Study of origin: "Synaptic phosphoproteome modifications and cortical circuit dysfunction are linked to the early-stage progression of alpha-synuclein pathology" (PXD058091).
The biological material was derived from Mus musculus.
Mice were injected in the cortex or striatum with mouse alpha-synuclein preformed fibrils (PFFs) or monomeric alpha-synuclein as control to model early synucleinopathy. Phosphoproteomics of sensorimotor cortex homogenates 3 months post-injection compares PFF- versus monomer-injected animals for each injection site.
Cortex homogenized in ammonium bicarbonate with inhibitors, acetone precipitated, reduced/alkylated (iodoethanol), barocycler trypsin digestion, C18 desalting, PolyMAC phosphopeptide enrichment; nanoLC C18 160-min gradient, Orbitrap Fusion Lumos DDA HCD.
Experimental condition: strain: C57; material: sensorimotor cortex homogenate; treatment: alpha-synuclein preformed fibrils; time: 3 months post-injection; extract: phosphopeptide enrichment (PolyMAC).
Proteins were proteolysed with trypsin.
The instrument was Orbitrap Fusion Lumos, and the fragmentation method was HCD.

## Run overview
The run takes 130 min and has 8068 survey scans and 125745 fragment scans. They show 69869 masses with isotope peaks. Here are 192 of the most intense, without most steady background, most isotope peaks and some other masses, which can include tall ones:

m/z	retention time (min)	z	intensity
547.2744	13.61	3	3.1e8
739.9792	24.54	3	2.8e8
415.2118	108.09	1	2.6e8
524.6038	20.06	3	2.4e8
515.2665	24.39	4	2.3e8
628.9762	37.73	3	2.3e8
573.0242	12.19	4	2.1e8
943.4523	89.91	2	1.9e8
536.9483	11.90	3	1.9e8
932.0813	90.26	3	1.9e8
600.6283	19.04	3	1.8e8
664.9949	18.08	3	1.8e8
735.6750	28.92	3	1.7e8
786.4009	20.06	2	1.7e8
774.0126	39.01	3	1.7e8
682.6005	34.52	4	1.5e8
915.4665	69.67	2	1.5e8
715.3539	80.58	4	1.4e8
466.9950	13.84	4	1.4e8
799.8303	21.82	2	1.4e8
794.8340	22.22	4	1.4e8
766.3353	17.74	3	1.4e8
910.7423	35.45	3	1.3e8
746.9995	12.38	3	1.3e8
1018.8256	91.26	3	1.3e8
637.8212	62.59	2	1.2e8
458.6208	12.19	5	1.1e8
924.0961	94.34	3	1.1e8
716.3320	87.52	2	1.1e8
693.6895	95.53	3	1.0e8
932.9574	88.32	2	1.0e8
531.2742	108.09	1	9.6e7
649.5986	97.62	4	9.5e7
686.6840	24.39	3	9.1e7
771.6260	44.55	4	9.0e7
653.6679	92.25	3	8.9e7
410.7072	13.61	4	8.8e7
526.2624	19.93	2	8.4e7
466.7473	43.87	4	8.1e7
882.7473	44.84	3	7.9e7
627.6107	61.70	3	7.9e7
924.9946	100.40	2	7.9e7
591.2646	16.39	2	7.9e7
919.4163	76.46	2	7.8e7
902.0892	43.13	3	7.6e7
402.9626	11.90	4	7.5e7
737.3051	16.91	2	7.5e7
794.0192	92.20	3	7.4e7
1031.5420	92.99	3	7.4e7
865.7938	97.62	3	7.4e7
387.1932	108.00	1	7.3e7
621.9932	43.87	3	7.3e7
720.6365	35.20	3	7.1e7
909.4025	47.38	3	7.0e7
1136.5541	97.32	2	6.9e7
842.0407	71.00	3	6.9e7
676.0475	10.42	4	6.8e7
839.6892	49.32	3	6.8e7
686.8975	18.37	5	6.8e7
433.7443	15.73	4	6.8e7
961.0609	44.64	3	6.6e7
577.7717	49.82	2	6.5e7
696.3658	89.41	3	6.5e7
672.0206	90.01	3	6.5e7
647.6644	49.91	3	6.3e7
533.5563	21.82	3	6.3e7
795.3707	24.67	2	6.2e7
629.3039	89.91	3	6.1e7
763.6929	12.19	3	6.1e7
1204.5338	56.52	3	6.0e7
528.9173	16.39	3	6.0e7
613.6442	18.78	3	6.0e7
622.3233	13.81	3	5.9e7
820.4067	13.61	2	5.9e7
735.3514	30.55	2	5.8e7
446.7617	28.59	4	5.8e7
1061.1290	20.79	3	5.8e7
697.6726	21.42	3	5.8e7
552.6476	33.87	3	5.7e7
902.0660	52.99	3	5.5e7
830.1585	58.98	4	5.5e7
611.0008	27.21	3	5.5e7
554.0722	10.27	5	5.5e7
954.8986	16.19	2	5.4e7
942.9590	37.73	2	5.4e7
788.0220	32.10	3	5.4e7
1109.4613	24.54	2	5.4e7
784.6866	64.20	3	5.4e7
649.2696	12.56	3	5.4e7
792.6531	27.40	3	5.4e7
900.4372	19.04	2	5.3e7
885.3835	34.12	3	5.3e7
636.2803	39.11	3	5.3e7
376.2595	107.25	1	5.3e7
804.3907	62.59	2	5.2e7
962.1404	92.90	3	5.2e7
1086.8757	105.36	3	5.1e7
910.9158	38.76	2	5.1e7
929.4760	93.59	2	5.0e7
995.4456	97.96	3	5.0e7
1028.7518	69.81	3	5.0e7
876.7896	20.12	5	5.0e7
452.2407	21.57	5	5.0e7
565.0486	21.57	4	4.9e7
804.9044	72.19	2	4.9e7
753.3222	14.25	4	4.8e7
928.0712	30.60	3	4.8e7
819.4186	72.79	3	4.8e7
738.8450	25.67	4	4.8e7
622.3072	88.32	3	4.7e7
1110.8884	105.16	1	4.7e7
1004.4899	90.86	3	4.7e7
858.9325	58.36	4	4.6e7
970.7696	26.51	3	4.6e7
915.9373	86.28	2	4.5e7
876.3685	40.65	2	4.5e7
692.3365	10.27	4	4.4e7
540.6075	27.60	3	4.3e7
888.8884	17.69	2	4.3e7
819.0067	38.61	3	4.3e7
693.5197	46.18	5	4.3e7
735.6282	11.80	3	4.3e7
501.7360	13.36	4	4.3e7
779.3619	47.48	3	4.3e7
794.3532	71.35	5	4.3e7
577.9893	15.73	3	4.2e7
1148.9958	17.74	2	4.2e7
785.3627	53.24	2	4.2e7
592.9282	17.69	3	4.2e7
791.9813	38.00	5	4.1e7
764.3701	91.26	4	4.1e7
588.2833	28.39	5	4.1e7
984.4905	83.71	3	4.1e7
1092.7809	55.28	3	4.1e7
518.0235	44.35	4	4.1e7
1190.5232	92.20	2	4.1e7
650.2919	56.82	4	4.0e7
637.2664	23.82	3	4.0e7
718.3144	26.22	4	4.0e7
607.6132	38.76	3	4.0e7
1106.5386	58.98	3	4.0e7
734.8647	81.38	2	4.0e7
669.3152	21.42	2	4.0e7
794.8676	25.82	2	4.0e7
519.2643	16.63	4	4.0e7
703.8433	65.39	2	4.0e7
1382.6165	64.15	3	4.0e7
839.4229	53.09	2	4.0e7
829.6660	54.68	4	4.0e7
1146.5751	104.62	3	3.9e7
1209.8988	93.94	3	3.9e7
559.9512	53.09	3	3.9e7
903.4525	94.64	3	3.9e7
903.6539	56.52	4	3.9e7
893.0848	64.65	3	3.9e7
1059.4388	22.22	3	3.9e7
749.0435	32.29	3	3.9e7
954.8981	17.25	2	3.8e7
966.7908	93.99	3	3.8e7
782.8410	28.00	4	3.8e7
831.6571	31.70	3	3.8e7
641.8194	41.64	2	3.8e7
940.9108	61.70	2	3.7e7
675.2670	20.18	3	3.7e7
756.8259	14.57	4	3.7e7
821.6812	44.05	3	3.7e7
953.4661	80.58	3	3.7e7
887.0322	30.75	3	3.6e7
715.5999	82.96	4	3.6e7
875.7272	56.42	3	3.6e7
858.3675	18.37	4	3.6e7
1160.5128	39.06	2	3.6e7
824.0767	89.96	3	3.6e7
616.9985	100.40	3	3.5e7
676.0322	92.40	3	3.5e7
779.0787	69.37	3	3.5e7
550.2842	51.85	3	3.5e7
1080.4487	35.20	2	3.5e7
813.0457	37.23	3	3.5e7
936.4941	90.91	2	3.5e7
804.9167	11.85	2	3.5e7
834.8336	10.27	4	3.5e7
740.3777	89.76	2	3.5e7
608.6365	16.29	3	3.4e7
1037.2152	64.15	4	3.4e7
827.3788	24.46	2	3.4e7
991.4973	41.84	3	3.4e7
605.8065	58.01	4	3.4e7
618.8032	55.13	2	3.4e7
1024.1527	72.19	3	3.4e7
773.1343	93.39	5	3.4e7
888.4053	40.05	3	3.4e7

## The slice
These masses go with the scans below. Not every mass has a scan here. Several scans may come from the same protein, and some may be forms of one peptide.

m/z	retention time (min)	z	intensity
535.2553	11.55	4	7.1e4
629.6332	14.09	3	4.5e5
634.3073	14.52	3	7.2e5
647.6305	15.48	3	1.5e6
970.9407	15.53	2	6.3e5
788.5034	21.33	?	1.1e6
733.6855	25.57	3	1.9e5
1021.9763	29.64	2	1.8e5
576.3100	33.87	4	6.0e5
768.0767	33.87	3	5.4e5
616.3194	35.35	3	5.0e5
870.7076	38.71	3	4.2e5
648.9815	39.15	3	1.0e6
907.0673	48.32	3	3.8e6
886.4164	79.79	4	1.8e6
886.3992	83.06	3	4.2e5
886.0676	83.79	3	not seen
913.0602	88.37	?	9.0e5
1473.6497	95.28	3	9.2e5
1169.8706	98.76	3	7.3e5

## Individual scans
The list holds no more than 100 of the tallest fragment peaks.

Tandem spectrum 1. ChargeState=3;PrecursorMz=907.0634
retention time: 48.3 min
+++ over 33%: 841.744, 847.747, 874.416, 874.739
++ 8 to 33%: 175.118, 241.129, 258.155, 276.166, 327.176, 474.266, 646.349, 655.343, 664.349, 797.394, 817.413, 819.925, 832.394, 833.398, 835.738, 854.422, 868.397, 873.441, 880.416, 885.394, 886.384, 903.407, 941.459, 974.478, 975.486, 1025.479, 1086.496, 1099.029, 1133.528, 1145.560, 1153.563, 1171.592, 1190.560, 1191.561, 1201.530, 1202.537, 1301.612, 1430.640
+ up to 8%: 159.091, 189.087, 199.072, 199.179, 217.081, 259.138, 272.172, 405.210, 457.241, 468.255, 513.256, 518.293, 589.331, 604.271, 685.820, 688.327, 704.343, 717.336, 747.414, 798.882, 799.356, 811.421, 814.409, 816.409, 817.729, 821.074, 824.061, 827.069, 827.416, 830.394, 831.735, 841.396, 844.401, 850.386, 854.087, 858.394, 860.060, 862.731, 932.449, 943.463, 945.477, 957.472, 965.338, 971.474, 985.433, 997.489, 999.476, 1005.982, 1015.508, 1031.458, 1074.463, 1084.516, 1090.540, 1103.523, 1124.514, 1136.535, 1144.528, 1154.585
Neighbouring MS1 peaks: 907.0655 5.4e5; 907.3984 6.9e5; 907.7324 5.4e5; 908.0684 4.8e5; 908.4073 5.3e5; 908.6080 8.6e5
Top candidate: TRS(ph)WESSS(ph)PVDRPELEAASPTTR, probability 0.60 or TRS(ph)WESSSPVDRPELEAAS(ph)PTTR, probability 0.30 or other, probability 0.10
Localization is not certain.
Protein: Zinc finger C3HC-type protein 1 (Zc3hc1, Q80YV2)
Assignments (best match): 159.091: Imm-W; 175.118: y(1); 241.129: b(2)-NH3; 258.155: b(2); 259.138: y(2)-NH3; 276.166: y(2); 327.176: b(3)-H3PO4; 457.241: y(4)-NH3; 468.255: internal PVDR; 474.266: y(4); 513.256: b(4)-H3PO4; 655.343: y(12)-H2O(2+); 664.349: y(12)(2+); 814.409: y(8)-H2O; 819.925: y(15)(2+); 941.459: y(18)-H3PO4(2+); 1005.982: y(19)-H3PO4(2+); 1074.463: b(19)-H3PO4(2+); 1099.029: y(20)-H3PO4(2+); 1171.592: y(11)

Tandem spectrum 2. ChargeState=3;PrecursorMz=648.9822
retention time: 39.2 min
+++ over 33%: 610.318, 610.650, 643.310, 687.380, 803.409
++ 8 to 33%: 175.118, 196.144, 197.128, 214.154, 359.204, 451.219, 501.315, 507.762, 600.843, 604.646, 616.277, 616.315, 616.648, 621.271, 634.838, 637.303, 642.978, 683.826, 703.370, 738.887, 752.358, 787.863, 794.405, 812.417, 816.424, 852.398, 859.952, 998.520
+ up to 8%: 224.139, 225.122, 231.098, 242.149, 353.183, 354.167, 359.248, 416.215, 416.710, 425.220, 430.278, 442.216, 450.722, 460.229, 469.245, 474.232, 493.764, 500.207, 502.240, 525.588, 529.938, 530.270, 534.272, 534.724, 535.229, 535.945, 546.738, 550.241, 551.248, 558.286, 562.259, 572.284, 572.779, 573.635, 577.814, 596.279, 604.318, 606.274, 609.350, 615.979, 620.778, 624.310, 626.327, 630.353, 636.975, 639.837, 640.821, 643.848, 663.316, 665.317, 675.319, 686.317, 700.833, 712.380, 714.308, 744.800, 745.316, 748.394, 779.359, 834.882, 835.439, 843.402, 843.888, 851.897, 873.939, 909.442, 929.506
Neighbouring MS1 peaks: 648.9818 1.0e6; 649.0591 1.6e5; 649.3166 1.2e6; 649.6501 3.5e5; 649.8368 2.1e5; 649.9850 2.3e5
Top candidate: QLEAHNRS(ph)LEGEAAALR, probability 0.99
Protein: Neurofilament heavy polypeptide (Nefh, P19246)
Assignments: 175.118: y(1); 214.154: a(2); 224.139: b(2)-H2O; 225.122: b(2)-NH3; 242.149: b(2); 353.183: b(3)-H2O; 354.167: b(3)-NH3; 416.215: b(7)-H2O(2+); 416.710: b(7)-NH3(2+); 425.220: b(7)(2+); 430.278: y(4); 500.207: b(8)-NH3(2+); 501.315: y(5); 525.588: y(14)(3+); 562.259: b(5)-NH3; 577.814: y(11)-H3PO4(2+); 620.778: b(10)-H2O(2+); 621.271: b(10)-NH3(2+); 630.353: y(6); 634.838: y(12)-H3PO4(2+); 642.978: p-H2O(3+); 643.310: p-NH3(3+); 675.319: b(6)-H2O; 683.826: y(12)(2+); 687.380: y(7); 703.370: y(13)-H3PO4(2+); 714.308: b(12)-NH3(2+); 738.887: y(14)-H3PO4(2+); 752.358: y(13)(2+); 779.359: y(14)-NH3(2+); 803.409: y(15)-H3PO4(2+); 816.424: y(8); 843.888: y(15)-NH3(2+); 852.398: y(15)(2+); 859.952: y(16)-H3PO4(2+); 929.506: y(9); 998.520: y(10)-H3PO4

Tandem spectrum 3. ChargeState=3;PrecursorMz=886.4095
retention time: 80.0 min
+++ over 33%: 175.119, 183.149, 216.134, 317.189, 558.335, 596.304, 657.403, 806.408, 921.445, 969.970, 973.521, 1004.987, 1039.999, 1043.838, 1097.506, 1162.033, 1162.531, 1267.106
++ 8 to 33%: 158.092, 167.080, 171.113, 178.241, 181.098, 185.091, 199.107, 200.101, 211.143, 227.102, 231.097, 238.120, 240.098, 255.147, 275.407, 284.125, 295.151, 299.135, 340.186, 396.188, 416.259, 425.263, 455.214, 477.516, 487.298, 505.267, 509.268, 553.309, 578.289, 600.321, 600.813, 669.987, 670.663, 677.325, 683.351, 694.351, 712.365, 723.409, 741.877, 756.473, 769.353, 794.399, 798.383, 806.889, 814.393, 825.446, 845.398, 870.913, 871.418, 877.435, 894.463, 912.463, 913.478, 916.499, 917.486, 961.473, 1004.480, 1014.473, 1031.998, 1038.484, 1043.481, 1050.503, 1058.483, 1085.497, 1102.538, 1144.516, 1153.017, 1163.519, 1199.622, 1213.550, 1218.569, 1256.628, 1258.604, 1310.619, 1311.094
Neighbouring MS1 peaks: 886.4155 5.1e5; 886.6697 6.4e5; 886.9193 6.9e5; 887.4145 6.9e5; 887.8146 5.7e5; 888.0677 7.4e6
Top candidate: GAAS(ph)STDSLDTLSNGPEGC(cam)VVAAVAAR selected as M+1, probability 0.25 or GAASS(ph)TDSLDTLSNGPEGC(cam)VVAAVAAR selected as M+1, probability 0.25 or GAASSTDS(ph)LDTLSNGPEGC(cam)VVAAVAAR selected as M+1, probability 0.15 or GAASST(ph)DSLDTLSNGPEGC(cam)VVAAVAAR selected as M+1, probability 0.10 or other, probability 0.25
Localization is not certain.
Protein: Neurofilament heavy polypeptide (Nefh, P19246), if the peptide is right
Assignments (best match): 158.092: y(1)-NH3; 175.119: y(1); 200.101: b(3); 284.125: internal GPE; 317.189: y(3); 416.259: y(4); 487.298: y(5); 558.335: y(6); 600.321: y(12)(2+); 657.403: y(7); 677.325: y(14)-NH3(2+); 756.473: y(8); 916.499: y(9); 973.521: y(10); 1199.622: y(12); 1256.628: y(13)

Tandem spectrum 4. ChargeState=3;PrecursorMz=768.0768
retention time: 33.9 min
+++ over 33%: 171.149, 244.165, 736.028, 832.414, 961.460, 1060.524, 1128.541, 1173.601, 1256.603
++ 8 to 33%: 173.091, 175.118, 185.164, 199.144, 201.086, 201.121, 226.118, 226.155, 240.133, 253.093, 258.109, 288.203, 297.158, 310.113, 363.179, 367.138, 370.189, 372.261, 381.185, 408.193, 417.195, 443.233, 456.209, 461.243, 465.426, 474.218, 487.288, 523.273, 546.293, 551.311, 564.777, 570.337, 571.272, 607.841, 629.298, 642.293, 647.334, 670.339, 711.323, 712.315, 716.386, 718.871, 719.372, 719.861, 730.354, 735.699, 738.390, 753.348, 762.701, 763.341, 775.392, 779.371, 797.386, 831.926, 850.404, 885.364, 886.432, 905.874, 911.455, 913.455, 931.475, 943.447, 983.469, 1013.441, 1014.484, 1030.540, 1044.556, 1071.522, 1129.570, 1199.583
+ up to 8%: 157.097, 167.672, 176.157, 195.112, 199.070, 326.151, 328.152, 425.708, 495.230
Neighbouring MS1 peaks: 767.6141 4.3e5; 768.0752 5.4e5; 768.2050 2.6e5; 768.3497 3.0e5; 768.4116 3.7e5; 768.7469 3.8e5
Top candidate: VVEKSEKETVIVEGQTEEIR, probability 0.99
Protein: Neurofilament heavy polypeptide (Nefh, P19246)
Assignments: 171.149: a(2); 175.118: y(1); 199.144: b(2); 288.203: y(2); 408.193: y(7)-NH3(2+); 474.218: internal EKSE; 546.293: y(4); 647.334: y(5); 775.392: y(6); 832.414: y(7); 943.447: y(8)-H2O; 961.460: y(8); 1030.540: b(9); 1060.524: y(9); 1173.601: y(10)

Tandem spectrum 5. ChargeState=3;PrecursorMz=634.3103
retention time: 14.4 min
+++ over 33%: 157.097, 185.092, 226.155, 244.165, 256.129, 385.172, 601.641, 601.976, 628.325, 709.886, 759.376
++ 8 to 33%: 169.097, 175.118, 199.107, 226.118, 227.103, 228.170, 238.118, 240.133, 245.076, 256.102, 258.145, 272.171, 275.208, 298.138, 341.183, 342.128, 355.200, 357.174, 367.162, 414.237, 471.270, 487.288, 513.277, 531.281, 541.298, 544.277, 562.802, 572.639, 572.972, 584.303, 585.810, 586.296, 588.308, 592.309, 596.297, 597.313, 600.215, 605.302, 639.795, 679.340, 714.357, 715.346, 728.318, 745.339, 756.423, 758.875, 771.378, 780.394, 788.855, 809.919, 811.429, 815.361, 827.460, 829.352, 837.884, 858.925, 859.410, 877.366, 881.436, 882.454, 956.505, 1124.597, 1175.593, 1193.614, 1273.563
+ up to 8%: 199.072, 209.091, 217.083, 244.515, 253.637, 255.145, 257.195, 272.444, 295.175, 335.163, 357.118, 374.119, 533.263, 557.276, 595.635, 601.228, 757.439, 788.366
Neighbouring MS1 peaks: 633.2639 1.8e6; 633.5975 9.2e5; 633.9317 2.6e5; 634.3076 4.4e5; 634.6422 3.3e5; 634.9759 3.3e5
Top candidate: SPAEPKS(ph)PAEAKSPAEPK, probability 0.99
Protein: Neurofilament heavy polypeptide (Nefh, P19246)
Assignments: 157.097: a(2); 169.097: internal PA; 185.092: b(2); 199.107: internal EP-CO; 209.091: internal EP-H2O; 226.155: y(2)-H2O; 227.103: internal EP; 238.118: b(3)-H2O; 244.165: y(2); 256.129: b(3); 298.138: internal PAE; 355.200: y(3)-H2O; 357.174: a(4); 367.162: b(4)-H2O; 385.172: b(4); 414.237: y(8)(2+); 541.298: y(5); 562.802: y(11)(2+); 584.303: internal PAEAKS; 588.308: b(12)-H3PO4(2+); 592.309: b(6)-H2O; 597.313: y(12)-H3PO4(2+); 601.641: p-H3PO4(3+); 601.976: p-H3PO4(3+) isotope; 628.325: y(6); 679.340: b(7)-H3PO4; 709.886: y(14)-H3PO4(2+); 756.423: y(7); 758.875: y(14)(2+); 759.376: y(14)(2+) isotope; 780.394: b(16)-H3PO4(2+); 809.919: y(16)-H3PO4(2+); 827.460: y(8); 858.925: y(16)(2+); 956.505: y(9); 1124.597: y(11); 1175.593: b(12)-H3PO4; 1193.614: y(12)-H3PO4

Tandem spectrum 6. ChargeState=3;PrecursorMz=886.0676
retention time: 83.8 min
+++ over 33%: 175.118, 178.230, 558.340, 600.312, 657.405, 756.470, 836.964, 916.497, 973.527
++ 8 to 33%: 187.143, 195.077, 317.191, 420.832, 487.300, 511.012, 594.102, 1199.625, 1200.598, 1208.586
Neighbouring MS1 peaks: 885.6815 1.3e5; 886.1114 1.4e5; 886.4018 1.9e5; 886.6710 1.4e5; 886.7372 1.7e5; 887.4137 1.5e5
Top candidate: GAAS(ph)STDSLDTLSNGPEGC(cam)VVAAVAAR, probability 0.20 or GAASS(ph)TDSLDTLSNGPEGC(cam)VVAAVAAR, probability 0.20 or GAASSTDSLDTLS(ph)NGPEGC(cam)VVAAVAAR, probability 0.15 or GAASSTDS(ph)LDTLSNGPEGC(cam)VVAAVAAR, probability 0.15 or other, probability 0.30
Localization is not certain.
Protein: Neurofilament heavy polypeptide (Nefh, P19246), if the peptide is right
Assignments (best match): 175.118: y(1); 317.191: y(3); 487.300: y(5); 558.340: y(6); 600.312: y(12)(2+); 657.405: y(7); 756.470: y(8); 916.497: y(9); 973.527: y(10); 1199.625: y(12)

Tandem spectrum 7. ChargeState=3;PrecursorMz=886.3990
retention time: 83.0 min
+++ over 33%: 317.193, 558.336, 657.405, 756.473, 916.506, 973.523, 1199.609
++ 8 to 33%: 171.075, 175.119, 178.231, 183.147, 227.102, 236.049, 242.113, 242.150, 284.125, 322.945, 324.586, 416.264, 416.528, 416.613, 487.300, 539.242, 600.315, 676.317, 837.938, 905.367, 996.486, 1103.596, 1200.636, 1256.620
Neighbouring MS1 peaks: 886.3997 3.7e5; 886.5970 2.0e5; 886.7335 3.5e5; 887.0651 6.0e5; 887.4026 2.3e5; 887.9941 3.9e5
Top candidate: GAASSTDSLDT(ph)LSN(deam)GPEGC(cam)VVAAVAAR, probability 0.35 or GAAS(ph)STDSLDTLSNGPEGC(cam)VVAAVAAR selected as M+1, probability 0.10 or GAASS(ph)TDSLDTLSNGPEGC(cam)VVAAVAAR selected as M+1, probability 0.10 or GAASSTDSLDTLS(ph)NGPEGC(cam)VVAAVAAR selected as M+1, probability 0.10 or other, probability 0.35
Protein: Neurofilament heavy polypeptide (Nefh, P19246), if the peptide is right
Assignments (best match): 175.119: y(1); 227.102: internal PE; 242.150: internal VAA; 284.125: internal GPE; 317.193: y(3); 416.264: y(4); 487.300: y(5); 558.336: y(6); 600.315: y(12)(2+); 657.405: y(7); 756.473: y(8); 916.506: y(9); 973.523: y(10); 1199.609: y(12)

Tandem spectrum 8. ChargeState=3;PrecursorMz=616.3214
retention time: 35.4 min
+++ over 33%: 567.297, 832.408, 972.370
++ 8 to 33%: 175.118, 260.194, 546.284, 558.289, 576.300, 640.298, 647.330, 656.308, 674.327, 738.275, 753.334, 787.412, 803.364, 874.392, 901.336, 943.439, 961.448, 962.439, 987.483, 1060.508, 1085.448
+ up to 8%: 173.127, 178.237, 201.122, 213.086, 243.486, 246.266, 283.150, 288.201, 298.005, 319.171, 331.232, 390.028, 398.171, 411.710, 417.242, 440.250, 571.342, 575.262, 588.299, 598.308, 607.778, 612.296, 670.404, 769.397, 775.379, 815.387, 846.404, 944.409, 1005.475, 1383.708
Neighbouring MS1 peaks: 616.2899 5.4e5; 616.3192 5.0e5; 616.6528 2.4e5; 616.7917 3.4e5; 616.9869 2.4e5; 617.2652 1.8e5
Compared with scan 4, the neutral mass is about 455.27 Da lighter. Recurring here: that scan's y(1), y(2), y(4), y(5), y(7), y(8) and y(9). Moved by the same mass: scan 4's b(9) to 575.262 (b(5) here).
Top candidate: SEKETVIVEGQTEEIR, probability 0.99
Protein: Neurofilament heavy polypeptide (Nefh, P19246)
Assignments: 175.118: y(1); 288.201: y(2); 417.242: y(3); 546.284: y(4); 575.262: b(5); 647.330: y(5); 674.327: b(6); 769.397: b(7)-H2O; 787.412: b(7); 815.387: y(7)-NH3; 832.408: y(7); 943.439: y(8)-H2O; 961.448: y(8); 1060.508: y(9)

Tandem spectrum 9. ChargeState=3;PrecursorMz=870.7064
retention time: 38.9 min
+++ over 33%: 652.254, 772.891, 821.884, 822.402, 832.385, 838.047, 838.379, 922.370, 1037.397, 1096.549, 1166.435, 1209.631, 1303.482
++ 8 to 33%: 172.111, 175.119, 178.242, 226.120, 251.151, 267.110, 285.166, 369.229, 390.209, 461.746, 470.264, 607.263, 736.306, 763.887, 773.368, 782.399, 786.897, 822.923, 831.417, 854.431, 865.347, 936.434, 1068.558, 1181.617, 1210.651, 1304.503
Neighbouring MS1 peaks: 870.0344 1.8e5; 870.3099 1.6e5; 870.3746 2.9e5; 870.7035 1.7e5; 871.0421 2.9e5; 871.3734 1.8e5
Top candidate: QRFPAQGS(ph)IEIHEDGEEGC(cam)SQR, probability 0.99
Protein: Membrane-associated phosphatidylinositol transfer protein 3 (Pitpnm3, Q3UHE1)
Assignments: 175.119: y(1); 251.151: internal IH; 267.110: y(4)-NH3(2+); 285.166: b(2); 390.209: y(3); 607.263: y(5); 652.254: y(11)(2+); 736.306: y(6); 838.047: p-H3PO4(3+); 838.379: p-H3PO4(3+) isotope; 854.431: b(8)-H3PO4; 865.347: y(7); 922.370: y(8); 1037.397: y(9); 1096.549: b(10)-H3PO4; 1166.435: y(10); 1209.631: b(11)-H3PO4; 1303.482: y(11)

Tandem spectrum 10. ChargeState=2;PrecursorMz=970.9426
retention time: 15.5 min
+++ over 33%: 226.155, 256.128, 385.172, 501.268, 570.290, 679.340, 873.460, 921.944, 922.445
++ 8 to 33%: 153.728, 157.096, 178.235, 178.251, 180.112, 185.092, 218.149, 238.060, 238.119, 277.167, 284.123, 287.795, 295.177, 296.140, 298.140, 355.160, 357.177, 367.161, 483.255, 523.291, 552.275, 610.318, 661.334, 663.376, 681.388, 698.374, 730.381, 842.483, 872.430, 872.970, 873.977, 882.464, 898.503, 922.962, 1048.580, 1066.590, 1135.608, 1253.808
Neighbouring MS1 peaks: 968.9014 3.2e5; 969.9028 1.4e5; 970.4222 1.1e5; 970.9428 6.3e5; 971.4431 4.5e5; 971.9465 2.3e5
Top candidate: SPAEPKS(ph)PATVKS(ph)PGEAK, probability 0.99
Protein: Neurofilament heavy polypeptide (Nefh, P19246)
Assignments: 157.096: a(2); 185.092: b(2); 218.149: y(2); 226.155: internal PK; 238.119: b(3)-H2O; 256.128: b(3); 284.123: internal PGE; 298.140: internal PAE; 355.160: internal PGEA; 357.177: a(4); 367.161: b(4)-H2O; 385.172: b(4); 483.255: y(5)-H2O; 501.268: y(5); 523.291: internal PAEPK; 570.290: y(6)-H3PO4; 610.318: b(6); 679.340: b(7)-H3PO4; 698.374: y(7)-H3PO4; 898.503: y(9)-H3PO4; 921.944: p-H3PO4(2+); 922.445: p-H3PO4(2+) isotope; 1066.590: y(11)-H3PO4

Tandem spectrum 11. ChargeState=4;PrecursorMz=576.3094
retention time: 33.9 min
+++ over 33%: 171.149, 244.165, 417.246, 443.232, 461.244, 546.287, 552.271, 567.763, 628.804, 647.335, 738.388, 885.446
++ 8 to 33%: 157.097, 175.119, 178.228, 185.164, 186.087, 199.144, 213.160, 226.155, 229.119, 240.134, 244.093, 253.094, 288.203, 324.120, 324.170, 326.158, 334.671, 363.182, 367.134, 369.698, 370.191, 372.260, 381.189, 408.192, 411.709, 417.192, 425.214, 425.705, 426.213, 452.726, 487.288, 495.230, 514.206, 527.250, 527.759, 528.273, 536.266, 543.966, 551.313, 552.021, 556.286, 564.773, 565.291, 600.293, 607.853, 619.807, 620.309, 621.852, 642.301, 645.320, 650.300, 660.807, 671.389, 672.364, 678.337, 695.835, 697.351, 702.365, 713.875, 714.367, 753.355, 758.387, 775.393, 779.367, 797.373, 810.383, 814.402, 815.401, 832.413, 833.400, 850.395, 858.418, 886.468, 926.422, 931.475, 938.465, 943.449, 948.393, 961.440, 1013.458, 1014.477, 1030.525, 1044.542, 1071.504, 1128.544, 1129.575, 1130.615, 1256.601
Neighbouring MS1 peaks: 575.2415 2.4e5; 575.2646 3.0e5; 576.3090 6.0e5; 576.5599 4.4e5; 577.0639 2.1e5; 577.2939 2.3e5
The same neutral mass as scan 4, at another charge and at about the same time. Recurring here: scan 4's b(2), b(9), y(1), y(2), y(4), y(5), y(6) and y(7).
Top candidate: VVEKSEKETVIVEGQTEEIR, probability 0.99
Protein: Neurofilament heavy polypeptide (Nefh, P19246)
Assignments: 171.149: a(2); 175.119: y(1); 199.144: b(2); 288.203: y(2); 324.170: y(5)(2+); 408.192: y(7)-NH3(2+); 417.246: y(3); 528.273: y(4)-H2O; 546.287: y(4); 621.852: b(11)(2+); 647.335: y(5); 671.389: b(12)(2+); 672.364: b(6); 775.393: y(6); 814.402: y(7)-H2O; 815.401: y(7)-NH3; 832.413: y(7); 943.449: y(8)-H2O; 1030.525: b(9)

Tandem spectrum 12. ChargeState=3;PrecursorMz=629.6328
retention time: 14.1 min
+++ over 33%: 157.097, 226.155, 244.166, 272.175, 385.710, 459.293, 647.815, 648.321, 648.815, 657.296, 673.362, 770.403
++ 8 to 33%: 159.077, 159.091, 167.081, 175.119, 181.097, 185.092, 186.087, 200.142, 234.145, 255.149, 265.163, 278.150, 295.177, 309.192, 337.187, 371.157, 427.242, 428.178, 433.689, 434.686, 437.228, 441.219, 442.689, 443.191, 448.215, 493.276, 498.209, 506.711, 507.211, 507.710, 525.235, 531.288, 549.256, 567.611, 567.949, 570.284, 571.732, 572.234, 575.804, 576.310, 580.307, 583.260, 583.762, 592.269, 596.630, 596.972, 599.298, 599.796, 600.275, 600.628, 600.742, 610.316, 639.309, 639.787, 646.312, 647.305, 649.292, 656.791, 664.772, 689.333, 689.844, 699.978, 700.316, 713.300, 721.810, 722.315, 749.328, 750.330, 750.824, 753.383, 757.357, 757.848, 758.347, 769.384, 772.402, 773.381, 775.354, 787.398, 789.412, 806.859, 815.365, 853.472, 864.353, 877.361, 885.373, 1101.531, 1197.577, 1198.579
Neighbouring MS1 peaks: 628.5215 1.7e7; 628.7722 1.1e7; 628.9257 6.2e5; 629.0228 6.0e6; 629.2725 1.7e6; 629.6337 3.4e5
Top candidate: SPGEAKS(ph)PAEPKSPAEPK, probability 0.90
Protein: Neurofilament heavy polypeptide (Nefh, P19246)
Assignments: 157.097: a(2); 167.081: b(2)-H2O; 185.092: b(2); 226.155: y(2)-H2O; 244.166: y(2); 371.157: b(4); 427.242: y(8)(2+); 570.284: b(6); 575.804: y(11)(2+); 596.972: p-H3PO4(3+); 610.316: y(6)-H2O; 639.309: b(7)-H3PO4; 722.315: b(14)(2+); 749.328: b(15)-NH3(2+); 757.848: b(15)(2+); 758.347: b(15)(2+) isotope; 773.381: b(16)-H3PO4(2+); 853.472: y(8)

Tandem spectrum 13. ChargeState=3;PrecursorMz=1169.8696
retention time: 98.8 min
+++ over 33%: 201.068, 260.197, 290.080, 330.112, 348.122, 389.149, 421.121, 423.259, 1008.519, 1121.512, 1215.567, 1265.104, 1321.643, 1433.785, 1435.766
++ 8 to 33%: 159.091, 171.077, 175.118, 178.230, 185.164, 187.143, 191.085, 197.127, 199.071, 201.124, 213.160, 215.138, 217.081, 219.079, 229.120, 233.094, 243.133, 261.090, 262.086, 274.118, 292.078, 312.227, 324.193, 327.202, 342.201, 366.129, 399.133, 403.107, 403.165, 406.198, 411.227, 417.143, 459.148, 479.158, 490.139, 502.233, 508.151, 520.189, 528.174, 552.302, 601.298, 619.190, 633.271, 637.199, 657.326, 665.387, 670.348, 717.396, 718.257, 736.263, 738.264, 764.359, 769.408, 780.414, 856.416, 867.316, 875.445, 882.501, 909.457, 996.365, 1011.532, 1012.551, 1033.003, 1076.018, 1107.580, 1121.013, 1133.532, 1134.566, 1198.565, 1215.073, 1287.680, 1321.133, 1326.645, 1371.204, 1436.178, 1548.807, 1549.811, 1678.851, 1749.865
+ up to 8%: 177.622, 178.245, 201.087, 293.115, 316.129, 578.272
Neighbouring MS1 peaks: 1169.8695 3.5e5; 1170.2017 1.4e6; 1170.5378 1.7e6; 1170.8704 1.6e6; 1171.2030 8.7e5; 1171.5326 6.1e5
Top candidate: MSEMC(cam)EVLVYDSWEAEDPTKVVEDIEYLK, probability 0.99
Protein: NADH dehydrogenase [ubiquinone] 1 alpha subcomplex subunit 10, mitochondrial (Ndufa10, Q99LC3)
Assignments: 159.091: Imm-W; 191.085: a(2); 201.068: b(2)-H2O; 219.079: b(2); 260.197: y(2); 312.227: internal VLV; 324.193: y(5)-H2O(2+); 327.202: internal PTK; 330.112: b(3)-H2O; 342.201: internal EVL; 348.122: b(3); 366.129: internal YDS; 389.149: internal C(cam)EV; 403.107: internal EMC(cam)-H2O; 406.198: internal IEY; 421.121: internal EMC(cam); 423.259: y(3); 479.158: b(4); 502.233: internal C(cam)EVL; 508.151: internal SEMC(cam); 520.189: internal MC(cam)EV; 552.302: y(4); 665.387: y(5); 717.396: y(12)(2+); 780.414: y(6); 867.316: b(7); 909.457: y(7); 1008.519: y(8); 1076.018: y(18)(2+); 1107.580: y(9); 1133.532: y(19)(2+); 1215.073: y(20)(2+); 1215.567: y(20)(2+) isotope; 1321.133: y(22)(2+); 1433.785: y(12); 1548.807: y(13); 1549.811: y(13) isotope

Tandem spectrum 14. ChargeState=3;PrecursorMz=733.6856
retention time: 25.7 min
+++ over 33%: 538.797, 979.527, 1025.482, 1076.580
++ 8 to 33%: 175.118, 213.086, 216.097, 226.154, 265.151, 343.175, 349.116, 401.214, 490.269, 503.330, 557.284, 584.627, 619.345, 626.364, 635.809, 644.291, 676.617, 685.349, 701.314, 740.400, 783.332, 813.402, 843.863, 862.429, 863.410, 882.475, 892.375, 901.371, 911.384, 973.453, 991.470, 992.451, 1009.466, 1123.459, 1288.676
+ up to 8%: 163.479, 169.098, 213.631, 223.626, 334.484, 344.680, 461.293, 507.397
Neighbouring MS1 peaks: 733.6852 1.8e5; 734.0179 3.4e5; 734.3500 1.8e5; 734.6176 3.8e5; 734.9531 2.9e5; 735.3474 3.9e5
Top candidate: RTMS(ph)VQQPDPPAANPKPER, probability 0.65 or RT(ph)MSVQQPDPPAANPKPER, probability 0.30
Localization is not certain.
Protein: Membrane-associated phosphatidylinositol transfer protein 3 (Pitpnm3, Q3UHE1)
Assignments (best match): 169.098: internal PA; 175.118: y(1); 213.086: internal PD; 226.154: internal PK; 343.175: b(6)-H3PO4(2+); 401.214: y(3); 490.269: y(9)(2+); 538.797: y(10)(2+); 557.284: b(5)-H3PO4; 626.364: y(5); 685.349: b(6)-H3PO4; 740.400: y(6); 783.332: b(6); 813.402: b(7)-H3PO4; 882.475: y(8); 911.384: b(7); 979.527: y(9); 1025.482: b(9)-H3PO4; 1076.580: y(10); 1123.459: b(9); 1288.676: y(12)

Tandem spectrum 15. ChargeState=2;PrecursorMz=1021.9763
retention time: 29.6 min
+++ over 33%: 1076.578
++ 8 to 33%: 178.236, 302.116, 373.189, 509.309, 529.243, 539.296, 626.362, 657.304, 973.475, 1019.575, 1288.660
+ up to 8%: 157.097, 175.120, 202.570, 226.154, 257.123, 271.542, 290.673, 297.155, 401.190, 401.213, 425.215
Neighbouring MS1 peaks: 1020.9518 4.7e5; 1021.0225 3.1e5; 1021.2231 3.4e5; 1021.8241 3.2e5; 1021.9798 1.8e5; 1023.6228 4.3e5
Top candidate: TMS(ph)VQQPDPPAANPKPER, probability 0.60 or T(ph)MSVQQPDPPAANPKPER, probability 0.25
Localization is not certain.
Protein: Membrane-associated phosphatidylinositol transfer protein 3 (Pitpnm3, Q3UHE1)
Assignments (best match): 175.120: y(1); 226.154: internal PK; 257.123: internal QQ; 302.116: b(3)-H3PO4; 401.190: b(4)-H3PO4; 401.213: y(3); 529.243: b(5)-H3PO4; 626.362: y(5); 657.304: b(6)-H3PO4; 1076.578: y(10); 1288.660: y(12)

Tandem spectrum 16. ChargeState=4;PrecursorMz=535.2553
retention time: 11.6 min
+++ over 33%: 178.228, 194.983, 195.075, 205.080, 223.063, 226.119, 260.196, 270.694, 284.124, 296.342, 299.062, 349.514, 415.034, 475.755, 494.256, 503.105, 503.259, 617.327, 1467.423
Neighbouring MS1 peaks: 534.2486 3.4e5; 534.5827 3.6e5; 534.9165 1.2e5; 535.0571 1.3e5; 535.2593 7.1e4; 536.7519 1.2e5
Top candidate: no confident match

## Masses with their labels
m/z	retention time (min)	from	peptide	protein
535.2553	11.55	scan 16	unassigned	-
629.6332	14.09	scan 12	SPGEAKS(ph)PAEPKSPAEPK	Nefh
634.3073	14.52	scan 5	SPAEPKS(ph)PAEAKSPAEPK	Nefh
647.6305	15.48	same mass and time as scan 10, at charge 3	SPAEPKS(ph)PATVKS(ph)PGEAK	Nefh
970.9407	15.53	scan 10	SPAEPKS(ph)PATVKS(ph)PGEAK	Nefh
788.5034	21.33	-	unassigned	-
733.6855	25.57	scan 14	RTMS(ph)VQQPDPPAANPKPER (site uncertain)	Pitpnm3
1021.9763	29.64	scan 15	TMS(ph)VQQPDPPAANPKPER (site uncertain)	Pitpnm3
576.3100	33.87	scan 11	VVEKSEKETVIVEGQTEEIR	Nefh
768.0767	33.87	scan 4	VVEKSEKETVIVEGQTEEIR	Nefh
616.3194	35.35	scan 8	SEKETVIVEGQTEEIR	Nefh
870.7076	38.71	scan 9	QRFPAQGS(ph)IEIHEDGEEGC(cam)SQR	Pitpnm3
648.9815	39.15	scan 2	QLEAHNRS(ph)LEGEAAALR	Nefh
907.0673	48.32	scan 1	TRS(ph)WESSS(ph)PVDRPELEAASPTTR (site uncertain)	Zc3hc1
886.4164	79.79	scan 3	GAAS(ph)STDSLDTLSNGPEGC(cam)VVAAVAAR selected as M+1 (only a guess)	Nefh, if the peptide is right
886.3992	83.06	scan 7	GAASSTDSLDT(ph)LSN(deam)GPEGC(cam)VVAAVAAR (only a guess)	Nefh, if the peptide is right
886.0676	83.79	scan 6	GAAS(ph)STDSLDTLSNGPEGC(cam)VVAAVAAR (only a guess)	Nefh, if the peptide is right
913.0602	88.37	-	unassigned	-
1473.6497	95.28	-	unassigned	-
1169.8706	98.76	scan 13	MSEMC(cam)EVLVYDSWEAEDPTKVVEDIEYLK	Ndufa10

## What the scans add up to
- Scans 2, 4, 5, 8, 10, 11 and 12: 6 peptides of Neurofilament heavy polypeptide (Nefh, P19246). These scans cover residues 115-131, 444-463 and 553-594 of its 1090 residues. Scans 3, 6 and 7 may belong here too.
- Scans 9, 14 and 15: 3 peptides of Membrane-associated phosphatidylinositol transfer protein 3 (Pitpnm3, Q3UHE1). These scans cover residues 102-123 and 925-943 of its 974 residues.